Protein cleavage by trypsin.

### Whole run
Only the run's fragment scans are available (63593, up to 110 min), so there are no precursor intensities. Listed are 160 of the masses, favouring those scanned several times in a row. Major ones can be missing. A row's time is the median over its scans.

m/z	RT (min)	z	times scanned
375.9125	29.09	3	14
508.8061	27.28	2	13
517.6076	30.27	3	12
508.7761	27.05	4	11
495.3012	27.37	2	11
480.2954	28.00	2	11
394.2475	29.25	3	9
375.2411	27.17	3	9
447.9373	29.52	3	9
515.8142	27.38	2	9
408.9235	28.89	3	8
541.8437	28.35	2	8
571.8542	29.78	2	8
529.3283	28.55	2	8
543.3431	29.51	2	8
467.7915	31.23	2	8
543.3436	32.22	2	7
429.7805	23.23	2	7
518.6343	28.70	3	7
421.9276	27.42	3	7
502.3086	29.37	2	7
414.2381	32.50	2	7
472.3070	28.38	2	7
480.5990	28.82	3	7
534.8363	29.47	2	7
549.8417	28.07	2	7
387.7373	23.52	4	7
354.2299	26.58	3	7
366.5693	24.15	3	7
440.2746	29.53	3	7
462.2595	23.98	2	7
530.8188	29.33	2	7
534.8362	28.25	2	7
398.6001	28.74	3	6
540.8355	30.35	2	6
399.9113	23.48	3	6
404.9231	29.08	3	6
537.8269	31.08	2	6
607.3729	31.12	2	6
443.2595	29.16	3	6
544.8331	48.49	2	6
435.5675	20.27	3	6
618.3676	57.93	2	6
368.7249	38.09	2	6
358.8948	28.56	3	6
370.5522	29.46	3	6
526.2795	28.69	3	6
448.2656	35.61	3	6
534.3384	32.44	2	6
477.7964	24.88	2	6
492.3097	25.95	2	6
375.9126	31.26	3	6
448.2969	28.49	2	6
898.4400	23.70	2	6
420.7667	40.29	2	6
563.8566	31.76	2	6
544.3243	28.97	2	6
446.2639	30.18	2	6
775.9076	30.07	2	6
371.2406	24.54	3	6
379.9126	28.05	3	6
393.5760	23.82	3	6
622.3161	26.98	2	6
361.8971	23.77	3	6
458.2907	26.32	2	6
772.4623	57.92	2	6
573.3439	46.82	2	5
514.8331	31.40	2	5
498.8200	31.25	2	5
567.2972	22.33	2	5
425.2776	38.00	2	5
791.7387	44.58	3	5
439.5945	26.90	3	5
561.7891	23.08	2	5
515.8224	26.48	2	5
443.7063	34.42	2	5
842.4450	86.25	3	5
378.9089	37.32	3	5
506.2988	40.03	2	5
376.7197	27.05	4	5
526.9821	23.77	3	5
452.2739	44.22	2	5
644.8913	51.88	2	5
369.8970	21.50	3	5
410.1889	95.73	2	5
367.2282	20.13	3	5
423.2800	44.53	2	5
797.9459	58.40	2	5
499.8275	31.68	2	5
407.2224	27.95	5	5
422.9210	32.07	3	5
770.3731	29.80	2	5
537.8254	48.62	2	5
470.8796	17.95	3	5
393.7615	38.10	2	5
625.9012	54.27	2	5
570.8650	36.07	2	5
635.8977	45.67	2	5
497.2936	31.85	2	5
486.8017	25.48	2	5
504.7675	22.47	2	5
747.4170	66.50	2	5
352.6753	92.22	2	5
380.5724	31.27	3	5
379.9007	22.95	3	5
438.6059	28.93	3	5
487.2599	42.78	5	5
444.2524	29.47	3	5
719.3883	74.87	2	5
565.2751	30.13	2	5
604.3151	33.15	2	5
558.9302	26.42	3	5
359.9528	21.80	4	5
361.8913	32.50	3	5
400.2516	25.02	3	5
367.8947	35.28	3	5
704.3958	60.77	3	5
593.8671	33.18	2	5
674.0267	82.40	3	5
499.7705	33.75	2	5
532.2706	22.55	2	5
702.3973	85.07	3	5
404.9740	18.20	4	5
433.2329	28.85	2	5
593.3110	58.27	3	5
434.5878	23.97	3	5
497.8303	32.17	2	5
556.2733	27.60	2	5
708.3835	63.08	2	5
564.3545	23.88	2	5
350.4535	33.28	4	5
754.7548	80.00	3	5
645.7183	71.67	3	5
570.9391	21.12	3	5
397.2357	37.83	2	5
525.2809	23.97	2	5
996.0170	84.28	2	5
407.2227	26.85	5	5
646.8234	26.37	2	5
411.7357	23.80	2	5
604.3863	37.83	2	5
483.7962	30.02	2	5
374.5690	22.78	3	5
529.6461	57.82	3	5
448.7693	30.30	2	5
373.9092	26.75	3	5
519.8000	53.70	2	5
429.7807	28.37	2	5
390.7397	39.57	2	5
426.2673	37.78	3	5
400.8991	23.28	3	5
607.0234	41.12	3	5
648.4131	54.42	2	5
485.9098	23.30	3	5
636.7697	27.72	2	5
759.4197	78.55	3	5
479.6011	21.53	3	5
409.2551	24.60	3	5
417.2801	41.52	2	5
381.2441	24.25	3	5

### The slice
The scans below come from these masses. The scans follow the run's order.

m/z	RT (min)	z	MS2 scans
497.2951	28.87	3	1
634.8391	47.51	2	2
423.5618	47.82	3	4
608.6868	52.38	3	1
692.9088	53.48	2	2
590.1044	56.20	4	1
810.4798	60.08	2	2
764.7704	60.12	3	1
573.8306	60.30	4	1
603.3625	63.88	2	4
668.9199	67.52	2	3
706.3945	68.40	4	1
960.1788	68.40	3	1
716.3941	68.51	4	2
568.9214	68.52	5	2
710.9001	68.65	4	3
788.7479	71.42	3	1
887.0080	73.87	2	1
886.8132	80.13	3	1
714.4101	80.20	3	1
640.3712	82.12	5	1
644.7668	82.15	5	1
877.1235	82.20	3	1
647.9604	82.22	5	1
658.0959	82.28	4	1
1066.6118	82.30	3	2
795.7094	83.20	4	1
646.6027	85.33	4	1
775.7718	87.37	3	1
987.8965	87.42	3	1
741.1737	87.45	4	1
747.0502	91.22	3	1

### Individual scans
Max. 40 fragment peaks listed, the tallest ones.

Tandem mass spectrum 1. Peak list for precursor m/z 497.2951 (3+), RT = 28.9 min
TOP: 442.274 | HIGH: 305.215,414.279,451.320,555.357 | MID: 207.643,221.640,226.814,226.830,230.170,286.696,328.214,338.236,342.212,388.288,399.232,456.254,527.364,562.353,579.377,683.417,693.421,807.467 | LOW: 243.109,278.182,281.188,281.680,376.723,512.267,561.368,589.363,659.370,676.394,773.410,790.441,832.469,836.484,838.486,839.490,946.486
Rank 1: (tmtpro)-HIQNNQK(tmtpro)
Match confidence: 99%
Identified fragments: b1 at 442.274; b2 at 555.357; y1 at 451.320; a1 at 414.279; cleaved tag at 305.215; b1++ at 221.640; b3++ at 342.212; y2 at 579.377; y2-NH3 at 562.353; a2 at 527.364; y3 at 693.421; b5++ at 456.254; y4 at 807.467; b4++ at 399.232; b3 at 683.417; y3-NH3 at 676.394; b2++ at 278.182; y4-NH3 at 790.441; int. QN at 243.109; y2-NH3++ at 281.680; y2-H2O at 561.368

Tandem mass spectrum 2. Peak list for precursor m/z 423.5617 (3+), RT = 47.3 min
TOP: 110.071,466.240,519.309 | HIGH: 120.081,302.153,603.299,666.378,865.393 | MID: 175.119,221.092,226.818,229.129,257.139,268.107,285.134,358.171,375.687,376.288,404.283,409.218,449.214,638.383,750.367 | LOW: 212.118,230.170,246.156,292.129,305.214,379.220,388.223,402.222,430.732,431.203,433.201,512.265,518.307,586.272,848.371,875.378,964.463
Rank 1: (tmtpro)-VDFHGYAR
Match confidence: 99%
Identified fragments: y4 at 466.240; b2 at 519.309; H immonium at 110.071; y5++ at 302.153; b3 at 666.378; y5 at 603.299; y7 at 865.393; F immonium at 120.081; y1 at 175.119; a3 at 638.383; b1 at 404.283; y6 at 750.367; y3 at 409.218; int. FH at 285.134; y6++ at 375.687; y2-NH3 at 229.129; y4-NH3 at 449.214; int. FH-CO at 257.139; int. GY at 221.092; a1 at 376.288; b5++ at 430.732; cleaved tag at 305.214; y2 at 246.156; b4++ at 402.222; y5-NH3 at 586.272; y7++ at 433.201; int. GYA at 292.129; y7-NH3 at 848.371; b6++ at 512.265

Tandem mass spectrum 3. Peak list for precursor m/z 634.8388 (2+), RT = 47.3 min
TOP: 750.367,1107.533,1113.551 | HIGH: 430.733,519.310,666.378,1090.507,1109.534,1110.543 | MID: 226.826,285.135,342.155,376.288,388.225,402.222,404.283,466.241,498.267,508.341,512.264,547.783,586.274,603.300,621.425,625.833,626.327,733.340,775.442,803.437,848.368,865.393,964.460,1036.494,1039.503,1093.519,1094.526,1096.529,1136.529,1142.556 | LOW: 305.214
The same neutral mass as scan 2, at another charge and at about the same time. The peaks in common include scan 2's b3, b4++, b5++, b6++, y4, y5, y6 and y7.
Rank 1: (tmtpro)-VDFHGYAR
Match confidence: 99%
Identified fragments: y6 at 750.367; b2 at 519.310; b5++ at 430.733; b3 at 666.378; y7 at 865.393; b4++ at 402.222; y4 at 466.241; b6++ at 512.264; parent-NH3++ at 626.327; y5 at 603.300; b1 at 404.283; y5-NH3 at 586.274; y7-NH3 at 848.368; y6-NH3 at 733.340; parent-H2O++ at 625.833; b4 at 803.437; int. FH at 285.135; b7++ at 547.783; a1 at 376.288; int. FHG at 342.155; a4 at 775.442; cleaved tag at 305.214

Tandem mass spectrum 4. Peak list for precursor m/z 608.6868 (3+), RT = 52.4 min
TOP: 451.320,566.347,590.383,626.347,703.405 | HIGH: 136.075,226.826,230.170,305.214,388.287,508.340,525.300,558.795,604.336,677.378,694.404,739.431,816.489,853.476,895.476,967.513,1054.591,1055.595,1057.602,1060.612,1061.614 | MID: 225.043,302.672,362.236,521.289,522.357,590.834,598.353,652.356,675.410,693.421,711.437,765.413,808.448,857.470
Rank 1: (tmtpro)-QNGVLISN(deam)GQGK(tmtpro)
Match confidence: 80%
Other possibilities: (tmtpro)-QNGVLISNGQ(deam)GK(tmtpro) (15%)
The peaks do not settle the modification site.
Identified fragments for the leading candidate: y1 at 451.320; b4 at 703.405; b5 at 816.489; y2 at 508.340; b3 at 604.336; cleaved tag at 305.214; y6 at 895.476; y4 at 693.421; y4-H2O at 675.410; y5 at 808.448

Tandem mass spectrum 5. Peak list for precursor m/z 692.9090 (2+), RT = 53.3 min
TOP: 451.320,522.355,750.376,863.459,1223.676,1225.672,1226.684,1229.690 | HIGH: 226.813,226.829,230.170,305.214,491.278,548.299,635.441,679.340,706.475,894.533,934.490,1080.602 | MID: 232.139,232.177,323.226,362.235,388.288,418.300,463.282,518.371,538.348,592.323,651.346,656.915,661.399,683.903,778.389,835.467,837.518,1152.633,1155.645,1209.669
Rank 1: (tmtpro)-GEGMAIAK(tmtpro)
Match confidence: 99%
Identified fragments: b5 at 750.376; y2 at 522.355; b6 at 863.459; y1 at 451.320; b7 at 934.490; b4 at 679.340; y4 at 706.475; y3 at 635.441; cleaved tag at 305.214; y6 at 894.533; b3 at 548.299; b2 at 491.278; a2 at 463.282; a4 at 651.346; a6 at 835.467; b1 at 362.235; y5 at 837.518; parent-H2O++ at 683.903

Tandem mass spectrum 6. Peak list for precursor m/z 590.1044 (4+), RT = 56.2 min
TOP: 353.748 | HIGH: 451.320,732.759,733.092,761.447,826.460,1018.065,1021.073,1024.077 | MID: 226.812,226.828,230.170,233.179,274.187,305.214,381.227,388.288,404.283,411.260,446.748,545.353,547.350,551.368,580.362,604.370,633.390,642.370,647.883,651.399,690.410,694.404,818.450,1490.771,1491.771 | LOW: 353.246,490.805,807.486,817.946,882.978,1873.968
Rank 1: (tmtpro)-NEK(tmtpro)LNSLEDVRK(tmtpro)
Match confidence: 99%
Identified fragments: y3++ at 353.748; b9++ at 826.460; y1 at 451.320; cleaved tag at 305.214; b4++ at 547.350; b5++ at 604.370; b6++ at 647.883; y4++ at 411.260; b9-NH3++ M+1 at 818.450; b3++ at 490.805; b9-NH3++ at 817.946

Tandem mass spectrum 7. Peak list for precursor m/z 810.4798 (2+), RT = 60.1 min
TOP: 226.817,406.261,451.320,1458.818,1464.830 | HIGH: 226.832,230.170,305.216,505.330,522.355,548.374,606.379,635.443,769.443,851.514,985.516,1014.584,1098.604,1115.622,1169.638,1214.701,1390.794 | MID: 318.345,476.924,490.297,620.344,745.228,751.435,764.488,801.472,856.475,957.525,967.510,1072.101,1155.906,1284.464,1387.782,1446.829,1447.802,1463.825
Rank 1: (tmtpro)-TVTYSELAK(tmtpro)
Match confidence: 99%
Identified fragments: y1 at 451.320; b1 at 406.261; b6 at 985.516; y2 at 522.355; b7 at 1098.604; y7 at 1115.622; b2 at 505.330; b8 at 1169.638; y5 at 851.514; y3 at 635.443; y8 at 1214.701; y6 at 1014.584; cleaved tag at 305.216; b4 at 769.443; b3 at 606.379; b5 at 856.475; y4 at 764.488; parent-H2O++ at 801.472; b6-H2O at 967.510; b4-H2O at 751.435; a6 at 957.525

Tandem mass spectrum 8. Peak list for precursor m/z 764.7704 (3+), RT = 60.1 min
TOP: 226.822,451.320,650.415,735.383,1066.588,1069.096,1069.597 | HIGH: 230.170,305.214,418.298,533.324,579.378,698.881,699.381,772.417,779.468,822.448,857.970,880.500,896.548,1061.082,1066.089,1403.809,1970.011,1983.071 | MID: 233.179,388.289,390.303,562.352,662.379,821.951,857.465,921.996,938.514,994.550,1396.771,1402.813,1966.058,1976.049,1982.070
Rank 1: (tmtpro)-LDSN(deam)GGK(tmtpro)DFVAQK(tmtpro)
Match confidence: 98%
Identified fragments: y3 at 650.415; b4 at 735.383; y1 at 451.320; b2 at 533.324; y9++ at 779.468; y5 at 896.548; b8++ M+1 at 699.381; b8++ at 698.881; b1 at 418.298; cleaved tag at 305.214; y11++ at 880.500; b9++ at 772.417; y2 at 579.378; y6-NH3 at 994.550; a1 at 390.303; b11++ at 857.465; int. N(deam)GGK(tmtpro) at 662.379; b10++ at 821.951; y2-NH3 at 562.352

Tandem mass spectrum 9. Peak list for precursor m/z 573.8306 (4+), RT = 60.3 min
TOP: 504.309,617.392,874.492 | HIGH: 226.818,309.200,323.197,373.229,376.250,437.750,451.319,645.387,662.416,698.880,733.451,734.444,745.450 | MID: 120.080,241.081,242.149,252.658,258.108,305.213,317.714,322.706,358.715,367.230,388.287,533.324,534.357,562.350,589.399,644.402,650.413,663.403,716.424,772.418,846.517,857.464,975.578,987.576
Same neutral mass as scan 8, in a different charge state and at about the same time. The peaks in common include that scan's b2, b8++, b9++, b11++, y1 and y3.
Rank 1: (tmtpro)-LDSN(deam)GGK(tmtpro)DFVAQK(tmtpro)
Match confidence: 80%
Identified fragments: y1 at 451.319; b8++ at 698.880; y2-NH3 at 562.350; cleaved tag at 305.213; y3 at 650.413; b11++ at 857.464; F immonium at 120.080; b2 at 533.324; b9++ at 772.418

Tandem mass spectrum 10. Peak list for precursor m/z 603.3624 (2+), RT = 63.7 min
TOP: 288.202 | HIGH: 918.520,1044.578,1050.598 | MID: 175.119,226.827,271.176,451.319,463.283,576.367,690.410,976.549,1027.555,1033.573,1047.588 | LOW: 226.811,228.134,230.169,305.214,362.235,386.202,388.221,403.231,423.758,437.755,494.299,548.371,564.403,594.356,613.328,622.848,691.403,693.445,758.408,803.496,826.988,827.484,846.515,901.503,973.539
Rank 1: (tmtpro)-GTLNLDLR
Match confidence: 99%
Identified fragments: y2 at 288.202; b6 at 918.520; b4 at 690.410; y1 at 175.119; b2 at 463.283; b3 at 576.367; y2-NH3 at 271.176; b5 at 803.496; b1 at 362.235; cleaved tag at 305.214; y5-NH3 at 613.328; y3 at 403.231; y3-NH3 at 386.202; a3 at 548.371; int. LN at 228.134; parent-H2O++ at 594.356

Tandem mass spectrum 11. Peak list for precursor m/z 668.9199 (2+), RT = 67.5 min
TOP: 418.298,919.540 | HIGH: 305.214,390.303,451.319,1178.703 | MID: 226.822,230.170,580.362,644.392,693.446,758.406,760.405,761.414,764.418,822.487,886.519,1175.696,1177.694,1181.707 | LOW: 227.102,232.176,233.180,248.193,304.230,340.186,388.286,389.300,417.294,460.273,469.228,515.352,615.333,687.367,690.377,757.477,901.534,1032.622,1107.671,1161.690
Rank 1: not identified

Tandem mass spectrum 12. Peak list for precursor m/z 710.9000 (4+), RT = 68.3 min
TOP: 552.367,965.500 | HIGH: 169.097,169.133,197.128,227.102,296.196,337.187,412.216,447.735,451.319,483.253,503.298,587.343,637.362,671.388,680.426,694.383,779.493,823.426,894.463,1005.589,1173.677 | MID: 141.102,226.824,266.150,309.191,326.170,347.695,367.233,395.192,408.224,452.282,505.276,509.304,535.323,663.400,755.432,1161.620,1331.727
Rank 1: (tmtpro)-FGQGEAAPVVAPAPAPAPEVQTK(tmtpro)
Match confidence: 99%
Identified fragments: b7 at 965.500; y2 at 552.367; b6 at 894.463; int. APAP at 337.187; y6++ at 503.298; y3 at 680.426; y1 at 451.319; y6 at 1005.589; b5 at 823.426; b3 at 637.362; int. AP at 169.097; int. PE at 227.102; int. PVV at 296.196; int. PV at 197.128; b4 at 694.383; y8++ at 587.343; y4 at 779.493; y8 at 1173.677; int. PV-CO at 169.133; y10++ at 671.388; int. PEV at 326.170; b1 at 452.282; int. PAP at 266.150; b9 at 1161.620; int. APVV at 367.233; int. PAPAPA at 505.276; y3-NH3 at 663.400; y12++ at 755.432; b11 at 1331.727; int. PAPE at 395.192; int. AP-CO at 141.102; b2 at 509.304; int. PVVAPA at 535.323

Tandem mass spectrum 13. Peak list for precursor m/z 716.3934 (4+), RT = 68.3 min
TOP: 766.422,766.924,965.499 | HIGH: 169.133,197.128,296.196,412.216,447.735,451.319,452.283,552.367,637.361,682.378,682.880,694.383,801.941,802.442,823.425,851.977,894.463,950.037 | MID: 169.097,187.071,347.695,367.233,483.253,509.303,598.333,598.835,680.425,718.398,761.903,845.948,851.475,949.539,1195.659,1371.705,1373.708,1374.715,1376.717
Against scan 12, this peptide measures about 21.97 Da heavier. Shared peaks include scan 12's b3, b4, b5, b6, b7, y1, y2 and y3. Shifted by that mass, divided by the ion's charge: that scan's y8 to 1195.659, y8++ to 598.333, y10++ to 682.378, y12++ to 766.422.
Rank 1: (tmtpro)-FGQGEAAPVVAPAPAPAPEVQTK(tmtpro) with a sodium ion in place of a proton (+21.982 Da) (unlocalised)
Match confidence: 90%
Identified fragments: y12++ M+1 at 766.924; b7 at 965.499; y12++ at 766.422; y10++ M+1 at 682.880; b6 at 894.463; b5 at 823.425; y10++ at 682.378; b3 at 637.361; y13++ M+1 at 802.442; int. PV at 197.128; b4 at 694.383; int. PV-CO at 169.133; y2 at 552.367; int. PVV at 296.196; y13++ at 801.941; y14++ M+1 at 851.977; y1 at 451.319; b1 at 452.283; y8++ M+1 at 598.835; int. AP at 169.097; y14++ at 851.475; y3 at 680.425; y8++ at 598.333; int. APVV at 367.233; y16++ at 949.539; b2 at 509.303; int. GE at 187.071; y8 at 1195.659

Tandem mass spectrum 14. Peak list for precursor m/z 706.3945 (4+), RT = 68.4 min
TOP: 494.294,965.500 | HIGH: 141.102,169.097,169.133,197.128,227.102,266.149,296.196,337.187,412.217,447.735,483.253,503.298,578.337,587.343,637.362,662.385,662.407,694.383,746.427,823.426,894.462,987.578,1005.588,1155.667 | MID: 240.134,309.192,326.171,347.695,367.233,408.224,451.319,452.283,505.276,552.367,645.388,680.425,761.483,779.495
Rank 1: unidentified

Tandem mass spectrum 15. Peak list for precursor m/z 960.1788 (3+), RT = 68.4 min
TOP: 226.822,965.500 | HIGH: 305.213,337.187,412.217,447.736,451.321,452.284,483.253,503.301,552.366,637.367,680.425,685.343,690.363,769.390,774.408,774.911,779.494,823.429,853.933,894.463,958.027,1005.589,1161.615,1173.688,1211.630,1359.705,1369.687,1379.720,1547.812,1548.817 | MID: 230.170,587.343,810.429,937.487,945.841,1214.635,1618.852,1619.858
Rank 1: no reliable match

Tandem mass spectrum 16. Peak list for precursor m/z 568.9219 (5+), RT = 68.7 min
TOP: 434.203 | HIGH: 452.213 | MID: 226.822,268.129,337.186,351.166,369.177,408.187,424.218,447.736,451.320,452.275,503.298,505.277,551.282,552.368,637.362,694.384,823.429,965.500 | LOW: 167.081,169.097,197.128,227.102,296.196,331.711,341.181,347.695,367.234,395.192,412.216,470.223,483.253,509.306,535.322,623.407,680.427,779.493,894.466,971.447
The same neutral mass as scan 12, in a different charge state and at about the same time. The peaks in common include that scan's b5, b6, b7, y1, y2, y3, y4 and y6++.
Rank 1: (tmtpro)-FGQGEAAPVVAPAPAPAPEVQTK(tmtpro)
Match confidence: 99%
Identified fragments: y1 at 451.320; y2 at 552.368; int. EAAP at 369.177; b7 at 965.500; b3 at 637.362; b4 at 694.384; y6++ at 503.298; int. APAP at 337.186; b5 at 823.429; int. PAPAPA at 505.277; b6 at 894.466; y3 at 680.427; b2 at 509.306; y3-H2O++ at 331.711; int. PVV at 296.196; y4 at 779.493; int. APVV at 367.234; int. PAPE at 395.192; int. PVVAPA at 535.322

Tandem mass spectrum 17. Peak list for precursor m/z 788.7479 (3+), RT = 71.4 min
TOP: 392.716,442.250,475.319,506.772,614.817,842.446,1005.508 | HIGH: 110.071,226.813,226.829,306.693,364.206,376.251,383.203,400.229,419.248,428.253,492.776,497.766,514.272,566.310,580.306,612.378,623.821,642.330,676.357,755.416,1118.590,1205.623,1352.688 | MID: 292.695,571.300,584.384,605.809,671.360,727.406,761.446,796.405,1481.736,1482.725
Rank 1: (tmtpro)-AVHN(deam)GVEFSLYSIQNPQR
Match confidence: 99%
Identified fragments: b7++ at 506.772; b9-H2O++ at 614.817; y8 at 1005.508; b2 at 475.319; y7 at 842.446; b5++ at 392.716; b6++ at 442.250; y10 at 1205.623; b3 at 612.378; b1 at 376.251; b9++ at 623.821; y9 at 1118.590; b8++ at 580.306; y5 at 642.330; y6 at 755.416; b3++ at 306.693; b4++ at 364.206; b7-H2O++ at 497.766; H immonium at 110.071; y11 at 1352.688; y3 at 400.229; y3-NH3 at 383.203; y4 at 514.272; b10-H2O++ at 671.360; b4 at 727.406; y12 at 1481.736; a3 at 584.384; b12-H2O++ at 796.405; b8-H2O++ at 571.300

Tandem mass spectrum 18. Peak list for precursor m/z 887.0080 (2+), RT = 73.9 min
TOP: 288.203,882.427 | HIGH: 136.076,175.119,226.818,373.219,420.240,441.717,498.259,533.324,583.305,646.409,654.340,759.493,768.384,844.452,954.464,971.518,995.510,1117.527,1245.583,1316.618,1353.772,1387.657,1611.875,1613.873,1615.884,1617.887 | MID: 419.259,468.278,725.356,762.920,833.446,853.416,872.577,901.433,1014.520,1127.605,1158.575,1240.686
Rank 1: (tmtpro)-DILIISTPQDTPR
Match confidence: 99%
Identified fragments: b1 at 420.240; y3 at 373.219; b3 at 646.409; y12 at 1353.772; b4 at 759.493; y1 at 175.119; b2 at 533.324; y9 at 1014.520; y11 at 1240.686; y8 at 901.433; y10 at 1127.605; b5 at 872.577
Further peaks fit a co-eluting peptide: (tmtpro)-YDANNIYLAAQYTQTYNATR/3 at m/z 886.77, with b2 at 583.305; b3 at 654.340; y6 at 725.356; b4 at 768.384; y7 at 853.416; b5 at 882.427; y8 at 954.464; b6 at 995.510; y9 at 1117.527; b7 at 1158.575; y10 at 1245.583; y11 at 1316.618; y12 at 1387.657

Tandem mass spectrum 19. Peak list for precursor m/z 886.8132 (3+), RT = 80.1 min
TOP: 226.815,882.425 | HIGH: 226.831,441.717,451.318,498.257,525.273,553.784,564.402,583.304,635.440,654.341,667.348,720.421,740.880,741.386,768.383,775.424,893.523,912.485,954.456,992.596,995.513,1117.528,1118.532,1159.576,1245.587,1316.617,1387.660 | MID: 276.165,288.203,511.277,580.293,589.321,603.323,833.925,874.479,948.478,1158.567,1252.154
Rank 1: (tmtpro)-NIQDHHGVQFWVEEALK(tmtpro)
Match confidence: 99%
Identified fragments: y1 at 451.318; b4 at 775.424; b7++ at 553.784; b9++ at 667.348; y5 at 893.523; y2 at 564.402; y3 at 635.440; b5 at 912.485; b10++ M+1 at 741.386; b6++ at 525.273; b10++ at 740.880; y6 at 992.596; b8++ at 603.323; b11++ at 833.925
Further peaks fit a co-eluting peptide: (tmtpro)-YDANNIYLAAQYTQTYNATR/3 at m/z 886.77, with y2 at 276.165; b2 at 583.304; b3 at 654.341; b4 at 768.383; b5 at 882.425; y8 at 954.456; b6 at 995.513; y9 at 1117.528; b7 at 1158.567; y10 at 1245.587; y11 at 1316.617; y12 at 1387.660

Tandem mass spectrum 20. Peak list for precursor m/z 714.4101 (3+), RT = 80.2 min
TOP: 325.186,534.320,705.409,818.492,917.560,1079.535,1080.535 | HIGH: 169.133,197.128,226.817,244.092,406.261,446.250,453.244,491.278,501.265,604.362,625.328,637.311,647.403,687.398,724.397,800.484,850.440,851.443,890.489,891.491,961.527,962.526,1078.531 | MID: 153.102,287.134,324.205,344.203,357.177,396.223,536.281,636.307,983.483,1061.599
Rank 1: (tmtpro)-TQLGWSK(tmtpro)ALGSIDR selected as M+1
Match confidence: 40%
Other possibilities: (tmtpro)-TQ(deam)LGWSK(tmtpro)ALGSIDR (10%)
Either deamidation, or the instrument picked a heavier isotope.
Identified fragments for the leading candidate: b2 at 534.320; b3 at 647.403; b4-NH3 at 687.398; b1 at 406.261

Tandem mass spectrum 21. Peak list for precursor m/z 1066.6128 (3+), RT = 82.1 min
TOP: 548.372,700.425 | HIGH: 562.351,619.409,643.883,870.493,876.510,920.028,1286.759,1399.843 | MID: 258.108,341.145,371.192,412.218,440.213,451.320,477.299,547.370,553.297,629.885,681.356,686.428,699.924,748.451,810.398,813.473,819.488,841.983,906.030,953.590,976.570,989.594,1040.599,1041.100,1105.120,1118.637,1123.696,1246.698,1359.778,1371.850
Rank 1: (tmtpro)-TK(tmtpro)DGIYLPEGGVIQEIGAEAPK(tmtpro)
Match confidence: 99%
Identified fragments: y2 at 548.372; b7++ at 700.425; y6 at 876.510; b6++ at 643.883; b7 at 1399.843; y3 at 619.409; b12++ at 920.028; b11++ at 870.493; b6 at 1286.759; b5++ at 562.351; b13++ at 976.570; y4 at 748.451; y7 at 989.594; b3 at 953.590; b3++ at 477.299; b14++ M+1 at 1041.100; b5 at 1123.696; b15++ at 1105.120; y5 at 819.488; y1 at 451.320; int. PEGGV at 440.213; b9++ at 813.473; y8 at 1118.637; b14++ at 1040.599; int. PEGGVI at 553.297; y9 at 1246.698; int. IQE at 371.192; b10++ at 841.983; int. PEGG at 341.145; int. QE at 258.108; a7 at 1371.850; y10 at 1359.778

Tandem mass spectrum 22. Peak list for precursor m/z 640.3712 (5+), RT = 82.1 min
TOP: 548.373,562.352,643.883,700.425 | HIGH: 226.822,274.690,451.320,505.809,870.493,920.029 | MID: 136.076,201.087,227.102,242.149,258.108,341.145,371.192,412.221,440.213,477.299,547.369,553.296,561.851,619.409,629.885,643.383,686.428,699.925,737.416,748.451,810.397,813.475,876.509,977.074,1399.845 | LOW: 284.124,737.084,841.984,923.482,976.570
The same neutral mass as scan 21, at another charge and at about the same time. The peaks in common include scan 21's b11++, b12++, b13++, y1, y2, y3, y4 and y6.
Rank 1: (tmtpro)-TK(tmtpro)DGIYLPEGGVIQEIGAEAPK(tmtpro)
Match confidence: 99%
Identified fragments: b6++ at 643.883; y2 at 548.373; b7++ at 700.425; b5++ at 562.352; y2++ at 274.690; b11++ at 870.493; y1 at 451.320; b4++ at 505.809; b12++ at 920.029; b3++ at 477.299; int. PEGGV at 440.213; Y immonium at 136.076; y3 at 619.409; int. QE at 258.108; y6 at 876.509; int. PEGG at 341.145; int. IQE at 371.192; int. PEGGVI at 553.296; b9++ at 813.475; b13++ M+1 at 977.074; y4 at 748.451; int. IQ at 242.149; b7 at 1399.845; int. AE at 201.087; int. PE at 227.102; int. PEG at 284.124; b13++ at 976.570; b10++ at 841.984

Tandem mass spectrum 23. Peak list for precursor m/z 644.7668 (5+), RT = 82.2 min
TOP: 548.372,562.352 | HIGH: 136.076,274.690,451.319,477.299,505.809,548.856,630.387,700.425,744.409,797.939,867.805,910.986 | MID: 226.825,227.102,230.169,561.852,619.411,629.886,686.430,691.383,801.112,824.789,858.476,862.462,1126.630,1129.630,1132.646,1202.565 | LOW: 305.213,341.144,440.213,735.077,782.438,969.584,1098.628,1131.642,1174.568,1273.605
Rank 1: (tmtpro)-TK(tmtpro)DGIYLPEGGVIQEIGAEAPK(tmtpro) + a sodium ion in place of a proton (+21.982 Da) (site open)
Match confidence: 40%
Identified fragments: b5++ at 562.352; y2 at 548.372; b7++ at 700.425; y2++ at 274.690; b4++ at 505.809; y15++ at 910.986; b3++ at 477.299; y1 at 451.319; y13++ at 797.939; Y immonium at 136.076; y14++ at 862.462; y3 at 619.411; y10++ at 691.383; int. PE at 227.102; int. PEGG at 341.144; cleaved tag at 305.213; int. PEGGV at 440.213

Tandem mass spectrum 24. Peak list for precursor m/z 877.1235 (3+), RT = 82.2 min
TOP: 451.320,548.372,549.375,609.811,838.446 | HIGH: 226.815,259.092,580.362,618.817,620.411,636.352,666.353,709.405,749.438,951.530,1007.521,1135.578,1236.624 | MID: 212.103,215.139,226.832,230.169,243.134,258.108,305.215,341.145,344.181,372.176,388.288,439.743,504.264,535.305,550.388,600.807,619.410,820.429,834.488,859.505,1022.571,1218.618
Rank 1: (tmtpro)-TETLEEQTLEEAIEEEK(tmtpro)
Match confidence: 99%
Identified fragments: y1 at 451.320; y4 at 838.446; b4 at 749.438; y2 at 580.362; b6 at 1007.521; y3 at 709.405; b7 at 1135.578; b3 at 636.352; y5 at 951.530; int. EE at 259.092; b8 at 1236.624; b8-H2O at 1218.618; int. LE at 243.134; y6 at 1022.571; cleaved tag at 305.215; b2 at 535.305; y4-H2O at 820.429; int. ETL at 344.181; int. EQ at 258.108; int. LEE at 372.176; int. TL at 215.139

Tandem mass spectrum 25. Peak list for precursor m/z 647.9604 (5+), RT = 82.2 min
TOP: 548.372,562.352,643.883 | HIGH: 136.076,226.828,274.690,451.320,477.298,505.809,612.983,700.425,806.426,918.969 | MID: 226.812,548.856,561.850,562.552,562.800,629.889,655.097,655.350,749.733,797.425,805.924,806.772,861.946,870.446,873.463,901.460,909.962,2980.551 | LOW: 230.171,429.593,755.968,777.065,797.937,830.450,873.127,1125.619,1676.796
Rank 1: (tmtpro)-TK(tmtpro)DGIYLPEGGVIQEIGAEAPK(tmtpro) plus a calcium ion in place of two protons (+37.947 Da), site not determined
Match confidence: 40%
Identified fragments: b6++ at 643.883; b5++ at 562.352; y2 at 548.372; b4++ at 505.809; y15++ at 918.969; b7++ at 700.425; y2++ at 274.690; y1 at 451.320; Y immonium at 136.076; y13++ M+1 at 806.426; b3++ at 477.298; y13++ at 805.924; y14++ at 870.446; y15-H2O++ at 909.962

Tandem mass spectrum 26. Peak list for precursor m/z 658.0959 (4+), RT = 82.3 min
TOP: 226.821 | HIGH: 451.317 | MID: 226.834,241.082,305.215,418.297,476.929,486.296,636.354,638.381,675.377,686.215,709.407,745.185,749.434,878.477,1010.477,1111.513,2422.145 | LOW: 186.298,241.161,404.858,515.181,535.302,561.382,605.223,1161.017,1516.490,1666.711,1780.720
Same neutral mass as scan 24, in a different charge state and at about the same time. Recurring here: that scan's b2, b3, b4, y1 and y3.
Rank 1: (tmtpro)-TETLEEQTLEEAIEEEK(tmtpro)
Match confidence: 90%
Identified fragments: y1 at 451.317; b3 at 636.354; b5 at 878.477; b4 at 749.434; y3 at 709.407; cleaved tag at 305.215; b2 at 535.302

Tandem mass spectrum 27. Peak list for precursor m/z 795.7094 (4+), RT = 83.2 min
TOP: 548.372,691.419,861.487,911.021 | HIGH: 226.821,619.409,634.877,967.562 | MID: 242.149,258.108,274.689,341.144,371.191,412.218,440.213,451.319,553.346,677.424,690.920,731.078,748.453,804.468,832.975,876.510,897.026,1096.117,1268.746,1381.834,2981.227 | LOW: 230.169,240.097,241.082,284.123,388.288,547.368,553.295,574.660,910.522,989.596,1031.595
Rank 1: (tmtpro)-T(-h2o)K(tmtpro)DGIYLPEGGVIQEIGAEAPK(tmtpro)
Match confidence: 45%
Other possibilities: (tmtpro)-TK(tmtpro)D(-h2o)GIYLPEGGVIQEIGAEAPK(tmtpro) (40%)
The peaks do not settle the modification site.
Identified fragments for the leading candidate: b7++ at 691.419; y2 at 548.372; b12++ at 911.021; b11++ at 861.487; b6++ at 634.877; y3 at 619.409; b13++ at 967.562; b7 at 1381.834; y1 at 451.319; y6 at 876.510; b9++ at 804.468; int. QE at 258.108; int. PEGG at 341.144; y4 at 748.453; int. PEGGV at 440.213; int. IQE at 371.191; y2++ at 274.689; int. IQ at 242.149; b10++ at 832.975; b5++ at 553.346; b15++ at 1096.117; b6 at 1268.746; int. PEGGVI at 553.295; b14++ at 1031.595; int. PEG at 284.123; int. QE-H2O at 240.097; y7 at 989.596

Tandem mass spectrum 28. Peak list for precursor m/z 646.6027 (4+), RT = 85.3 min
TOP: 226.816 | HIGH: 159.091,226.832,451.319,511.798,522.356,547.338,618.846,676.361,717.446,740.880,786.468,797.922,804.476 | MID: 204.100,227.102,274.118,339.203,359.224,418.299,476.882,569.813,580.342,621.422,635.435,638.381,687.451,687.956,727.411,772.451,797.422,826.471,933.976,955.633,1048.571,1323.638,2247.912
Rank 1: (tmtpro)-LEVASWLEDVDGK(tmtpro)QETR
Match confidence: 99%
Identified fragments: y10++ at 740.880; b2 at 547.338; W immonium at 159.091; b5 at 804.476; b5-H2O at 786.468; b4 at 717.446; y6++ at 511.798; y11++ M+1 at 797.922; y9++ at 676.361; y8++ at 618.846; b1 at 418.299; y11++ at 797.422; y13++ at 933.976
Further peaks fit a co-eluting peptide: (tmtpro)-GFAFVEMSTDDEAATAIAK(tmtpro)/4 at m/z 646.34, with y1 at 451.319; y2 at 522.356; b3 at 580.342; y3 at 635.435; b4 at 727.411; b5 at 826.471

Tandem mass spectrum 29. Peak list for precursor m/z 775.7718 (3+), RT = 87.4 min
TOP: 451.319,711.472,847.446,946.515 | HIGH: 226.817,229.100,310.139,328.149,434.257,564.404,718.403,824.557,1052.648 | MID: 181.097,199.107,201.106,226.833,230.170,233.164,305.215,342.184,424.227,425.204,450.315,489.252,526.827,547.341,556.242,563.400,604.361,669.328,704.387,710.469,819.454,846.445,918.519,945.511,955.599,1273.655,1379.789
Rank 1: (tmtpro)-ELGNEVPTEPMIFLK(tmtpro)
Match confidence: 99%
Identified fragments: b5 at 847.446; b6 at 946.515; y3 at 711.472; y1 at 451.319; y2 at 564.404; y6 at 1052.648; int. PM at 229.100; int. PTE-H2O at 310.139; b4 at 718.403; y4 at 824.557; int. PTE at 328.149; b1 at 434.257; a6 at 918.519; b3 at 604.361; int. PMI at 342.184; int. PT-H2O at 181.097; a5 at 819.454; b2 at 547.341; b9 at 1273.655; int. PM-CO at 201.106; int. PT at 199.107; int. PTEPM at 556.242; y5 at 955.599; y9 at 1379.789; y6++ at 526.827; int. PTEPMI at 669.328; int. PMIF at 489.252; cleaved tag at 305.215; int. PTEP at 425.204

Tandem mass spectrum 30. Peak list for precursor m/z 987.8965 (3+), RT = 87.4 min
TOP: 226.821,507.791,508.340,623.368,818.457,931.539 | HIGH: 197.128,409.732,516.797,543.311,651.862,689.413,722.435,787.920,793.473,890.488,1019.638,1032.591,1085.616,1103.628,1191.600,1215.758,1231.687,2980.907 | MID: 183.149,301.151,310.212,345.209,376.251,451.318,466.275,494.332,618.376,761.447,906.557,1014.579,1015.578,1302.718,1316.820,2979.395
Rank 1: (tmtpro)-AIEAEITAQASQGATPVLLAVDGK(tmtpro)
Match confidence: 99%
Identified fragments: b5 at 818.457; b6 at 931.539; y3 at 623.368; y2 at 508.340; y9 at 1215.758; y5 at 793.473; y4 at 722.435; b7 at 1032.591; y7 at 1019.638; b9 at 1231.687; b8-H2O at 1085.616; b4 at 689.413; b8 at 1103.628; int. PV at 197.128; y1 at 451.318; b10 at 1302.718; int. PVL at 310.212; y6 at 906.557; b3 at 618.376; b1 at 376.251; y10 at 1316.820; int. PVLLA at 494.332; int. TAQ at 301.151; b7-H2O M+1 at 1015.578; b7-H2O at 1014.579

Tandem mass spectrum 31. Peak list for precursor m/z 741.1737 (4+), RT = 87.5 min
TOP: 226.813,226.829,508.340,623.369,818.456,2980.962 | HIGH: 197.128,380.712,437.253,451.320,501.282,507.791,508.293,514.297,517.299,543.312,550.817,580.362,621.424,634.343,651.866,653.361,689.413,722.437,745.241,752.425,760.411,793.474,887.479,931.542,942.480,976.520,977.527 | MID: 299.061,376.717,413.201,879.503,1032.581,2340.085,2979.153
Same neutral mass as scan 30, in a different charge state and at about the same time. The peaks in common include scan 30's b5, b6, b7, y1, y2, y3, y4 and y5.
Rank 1: (tmtpro)-AIEAEITAQASQGATPVLLAVDGK(tmtpro)
Match confidence: 90%
Identified fragments: y2 at 508.340; y3 at 623.369; b5 at 818.456; y1 at 451.320; y4 at 722.437; b4 at 689.413; y5 at 793.474; b6 at 931.542; b7 at 1032.581

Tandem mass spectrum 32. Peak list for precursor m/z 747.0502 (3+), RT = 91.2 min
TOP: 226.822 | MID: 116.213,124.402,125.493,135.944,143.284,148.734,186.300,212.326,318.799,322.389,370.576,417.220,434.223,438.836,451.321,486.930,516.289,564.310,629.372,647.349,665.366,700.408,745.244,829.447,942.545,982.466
Rank 1: (tmtpro)-MGATMADVSELEAIVAGGGR
Match confidence: 90%
Identified fragments: y9 at 829.447; b7 at 982.466; y7 at 629.372; y10 at 942.545; b4 at 665.366; y6 at 516.289; y8 at 700.408; b4-H2O at 647.349; y5 at 417.220; b3 at 564.310

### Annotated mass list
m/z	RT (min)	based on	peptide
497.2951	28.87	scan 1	(tmtpro)-HIQNNQK(tmtpro)
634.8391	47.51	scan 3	(tmtpro)-VDFHGYAR
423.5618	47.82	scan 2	(tmtpro)-VDFHGYAR
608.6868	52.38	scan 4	(tmtpro)-QNGVLISN(deam)GQGK(tmtpro) (site uncertain)
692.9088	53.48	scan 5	(tmtpro)-GEGMAIAK(tmtpro)
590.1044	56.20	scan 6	(tmtpro)-NEK(tmtpro)LNSLEDVRK(tmtpro)
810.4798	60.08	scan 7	(tmtpro)-TVTYSELAK(tmtpro)
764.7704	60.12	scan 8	(tmtpro)-LDSN(deam)GGK(tmtpro)DFVAQK(tmtpro)
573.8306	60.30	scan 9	(tmtpro)-LDSN(deam)GGK(tmtpro)DFVAQK(tmtpro) (uncertain)
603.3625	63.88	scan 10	(tmtpro)-GTLNLDLR
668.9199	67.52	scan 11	unassigned
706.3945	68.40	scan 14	unassigned
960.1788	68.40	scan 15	unassigned
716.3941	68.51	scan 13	(tmtpro)-FGQGEAAPVVAPAPAPAPEVQTK(tmtpro) and a sodium ion in place of a proton (+21.982 Da), position not fixed by the fragments
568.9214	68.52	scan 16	(tmtpro)-FGQGEAAPVVAPAPAPAPEVQTK(tmtpro)
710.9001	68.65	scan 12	(tmtpro)-FGQGEAAPVVAPAPAPAPEVQTK(tmtpro)
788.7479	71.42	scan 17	(tmtpro)-AVHN(deam)GVEFSLYSIQNPQR
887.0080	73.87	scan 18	(tmtpro)-DILIISTPQDTPR
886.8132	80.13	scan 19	(tmtpro)-NIQDHHGVQFWVEEALK(tmtpro)
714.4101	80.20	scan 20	(tmtpro)-TQLGWSK(tmtpro)ALGSIDR selected as M+1 (only a guess)
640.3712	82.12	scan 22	(tmtpro)-TK(tmtpro)DGIYLPEGGVIQEIGAEAPK(tmtpro)
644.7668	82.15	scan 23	(tmtpro)-TK(tmtpro)DGIYLPEGGVIQEIGAEAPK(tmtpro) with a sodium ion in place of a proton (+21.982 Da); the site is not settled (only a guess)
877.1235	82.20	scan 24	(tmtpro)-TETLEEQTLEEAIEEEK(tmtpro)
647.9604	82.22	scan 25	(tmtpro)-TK(tmtpro)DGIYLPEGGVIQEIGAEAPK(tmtpro) and a calcium ion in place of two protons (+37.947 Da), position not fixed by the fragments (only a guess)
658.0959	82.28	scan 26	(tmtpro)-TETLEEQTLEEAIEEEK(tmtpro)
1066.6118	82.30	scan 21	(tmtpro)-TK(tmtpro)DGIYLPEGGVIQEIGAEAPK(tmtpro)
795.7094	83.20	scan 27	(tmtpro)-T(-h2o)K(tmtpro)DGIYLPEGGVIQEIGAEAPK(tmtpro) (site uncertain)
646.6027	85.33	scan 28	(tmtpro)-LEVASWLEDVDGK(tmtpro)QETR
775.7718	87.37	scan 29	(tmtpro)-ELGNEVPTEPMIFLK(tmtpro)
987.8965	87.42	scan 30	(tmtpro)-AIEAEITAQASQGATPVLLAVDGK(tmtpro)
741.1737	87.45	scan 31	(tmtpro)-AIEAEITAQASQGATPVLLAVDGK(tmtpro)
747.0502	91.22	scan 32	(tmtpro)-MGATMADVSELEAIVAGGGR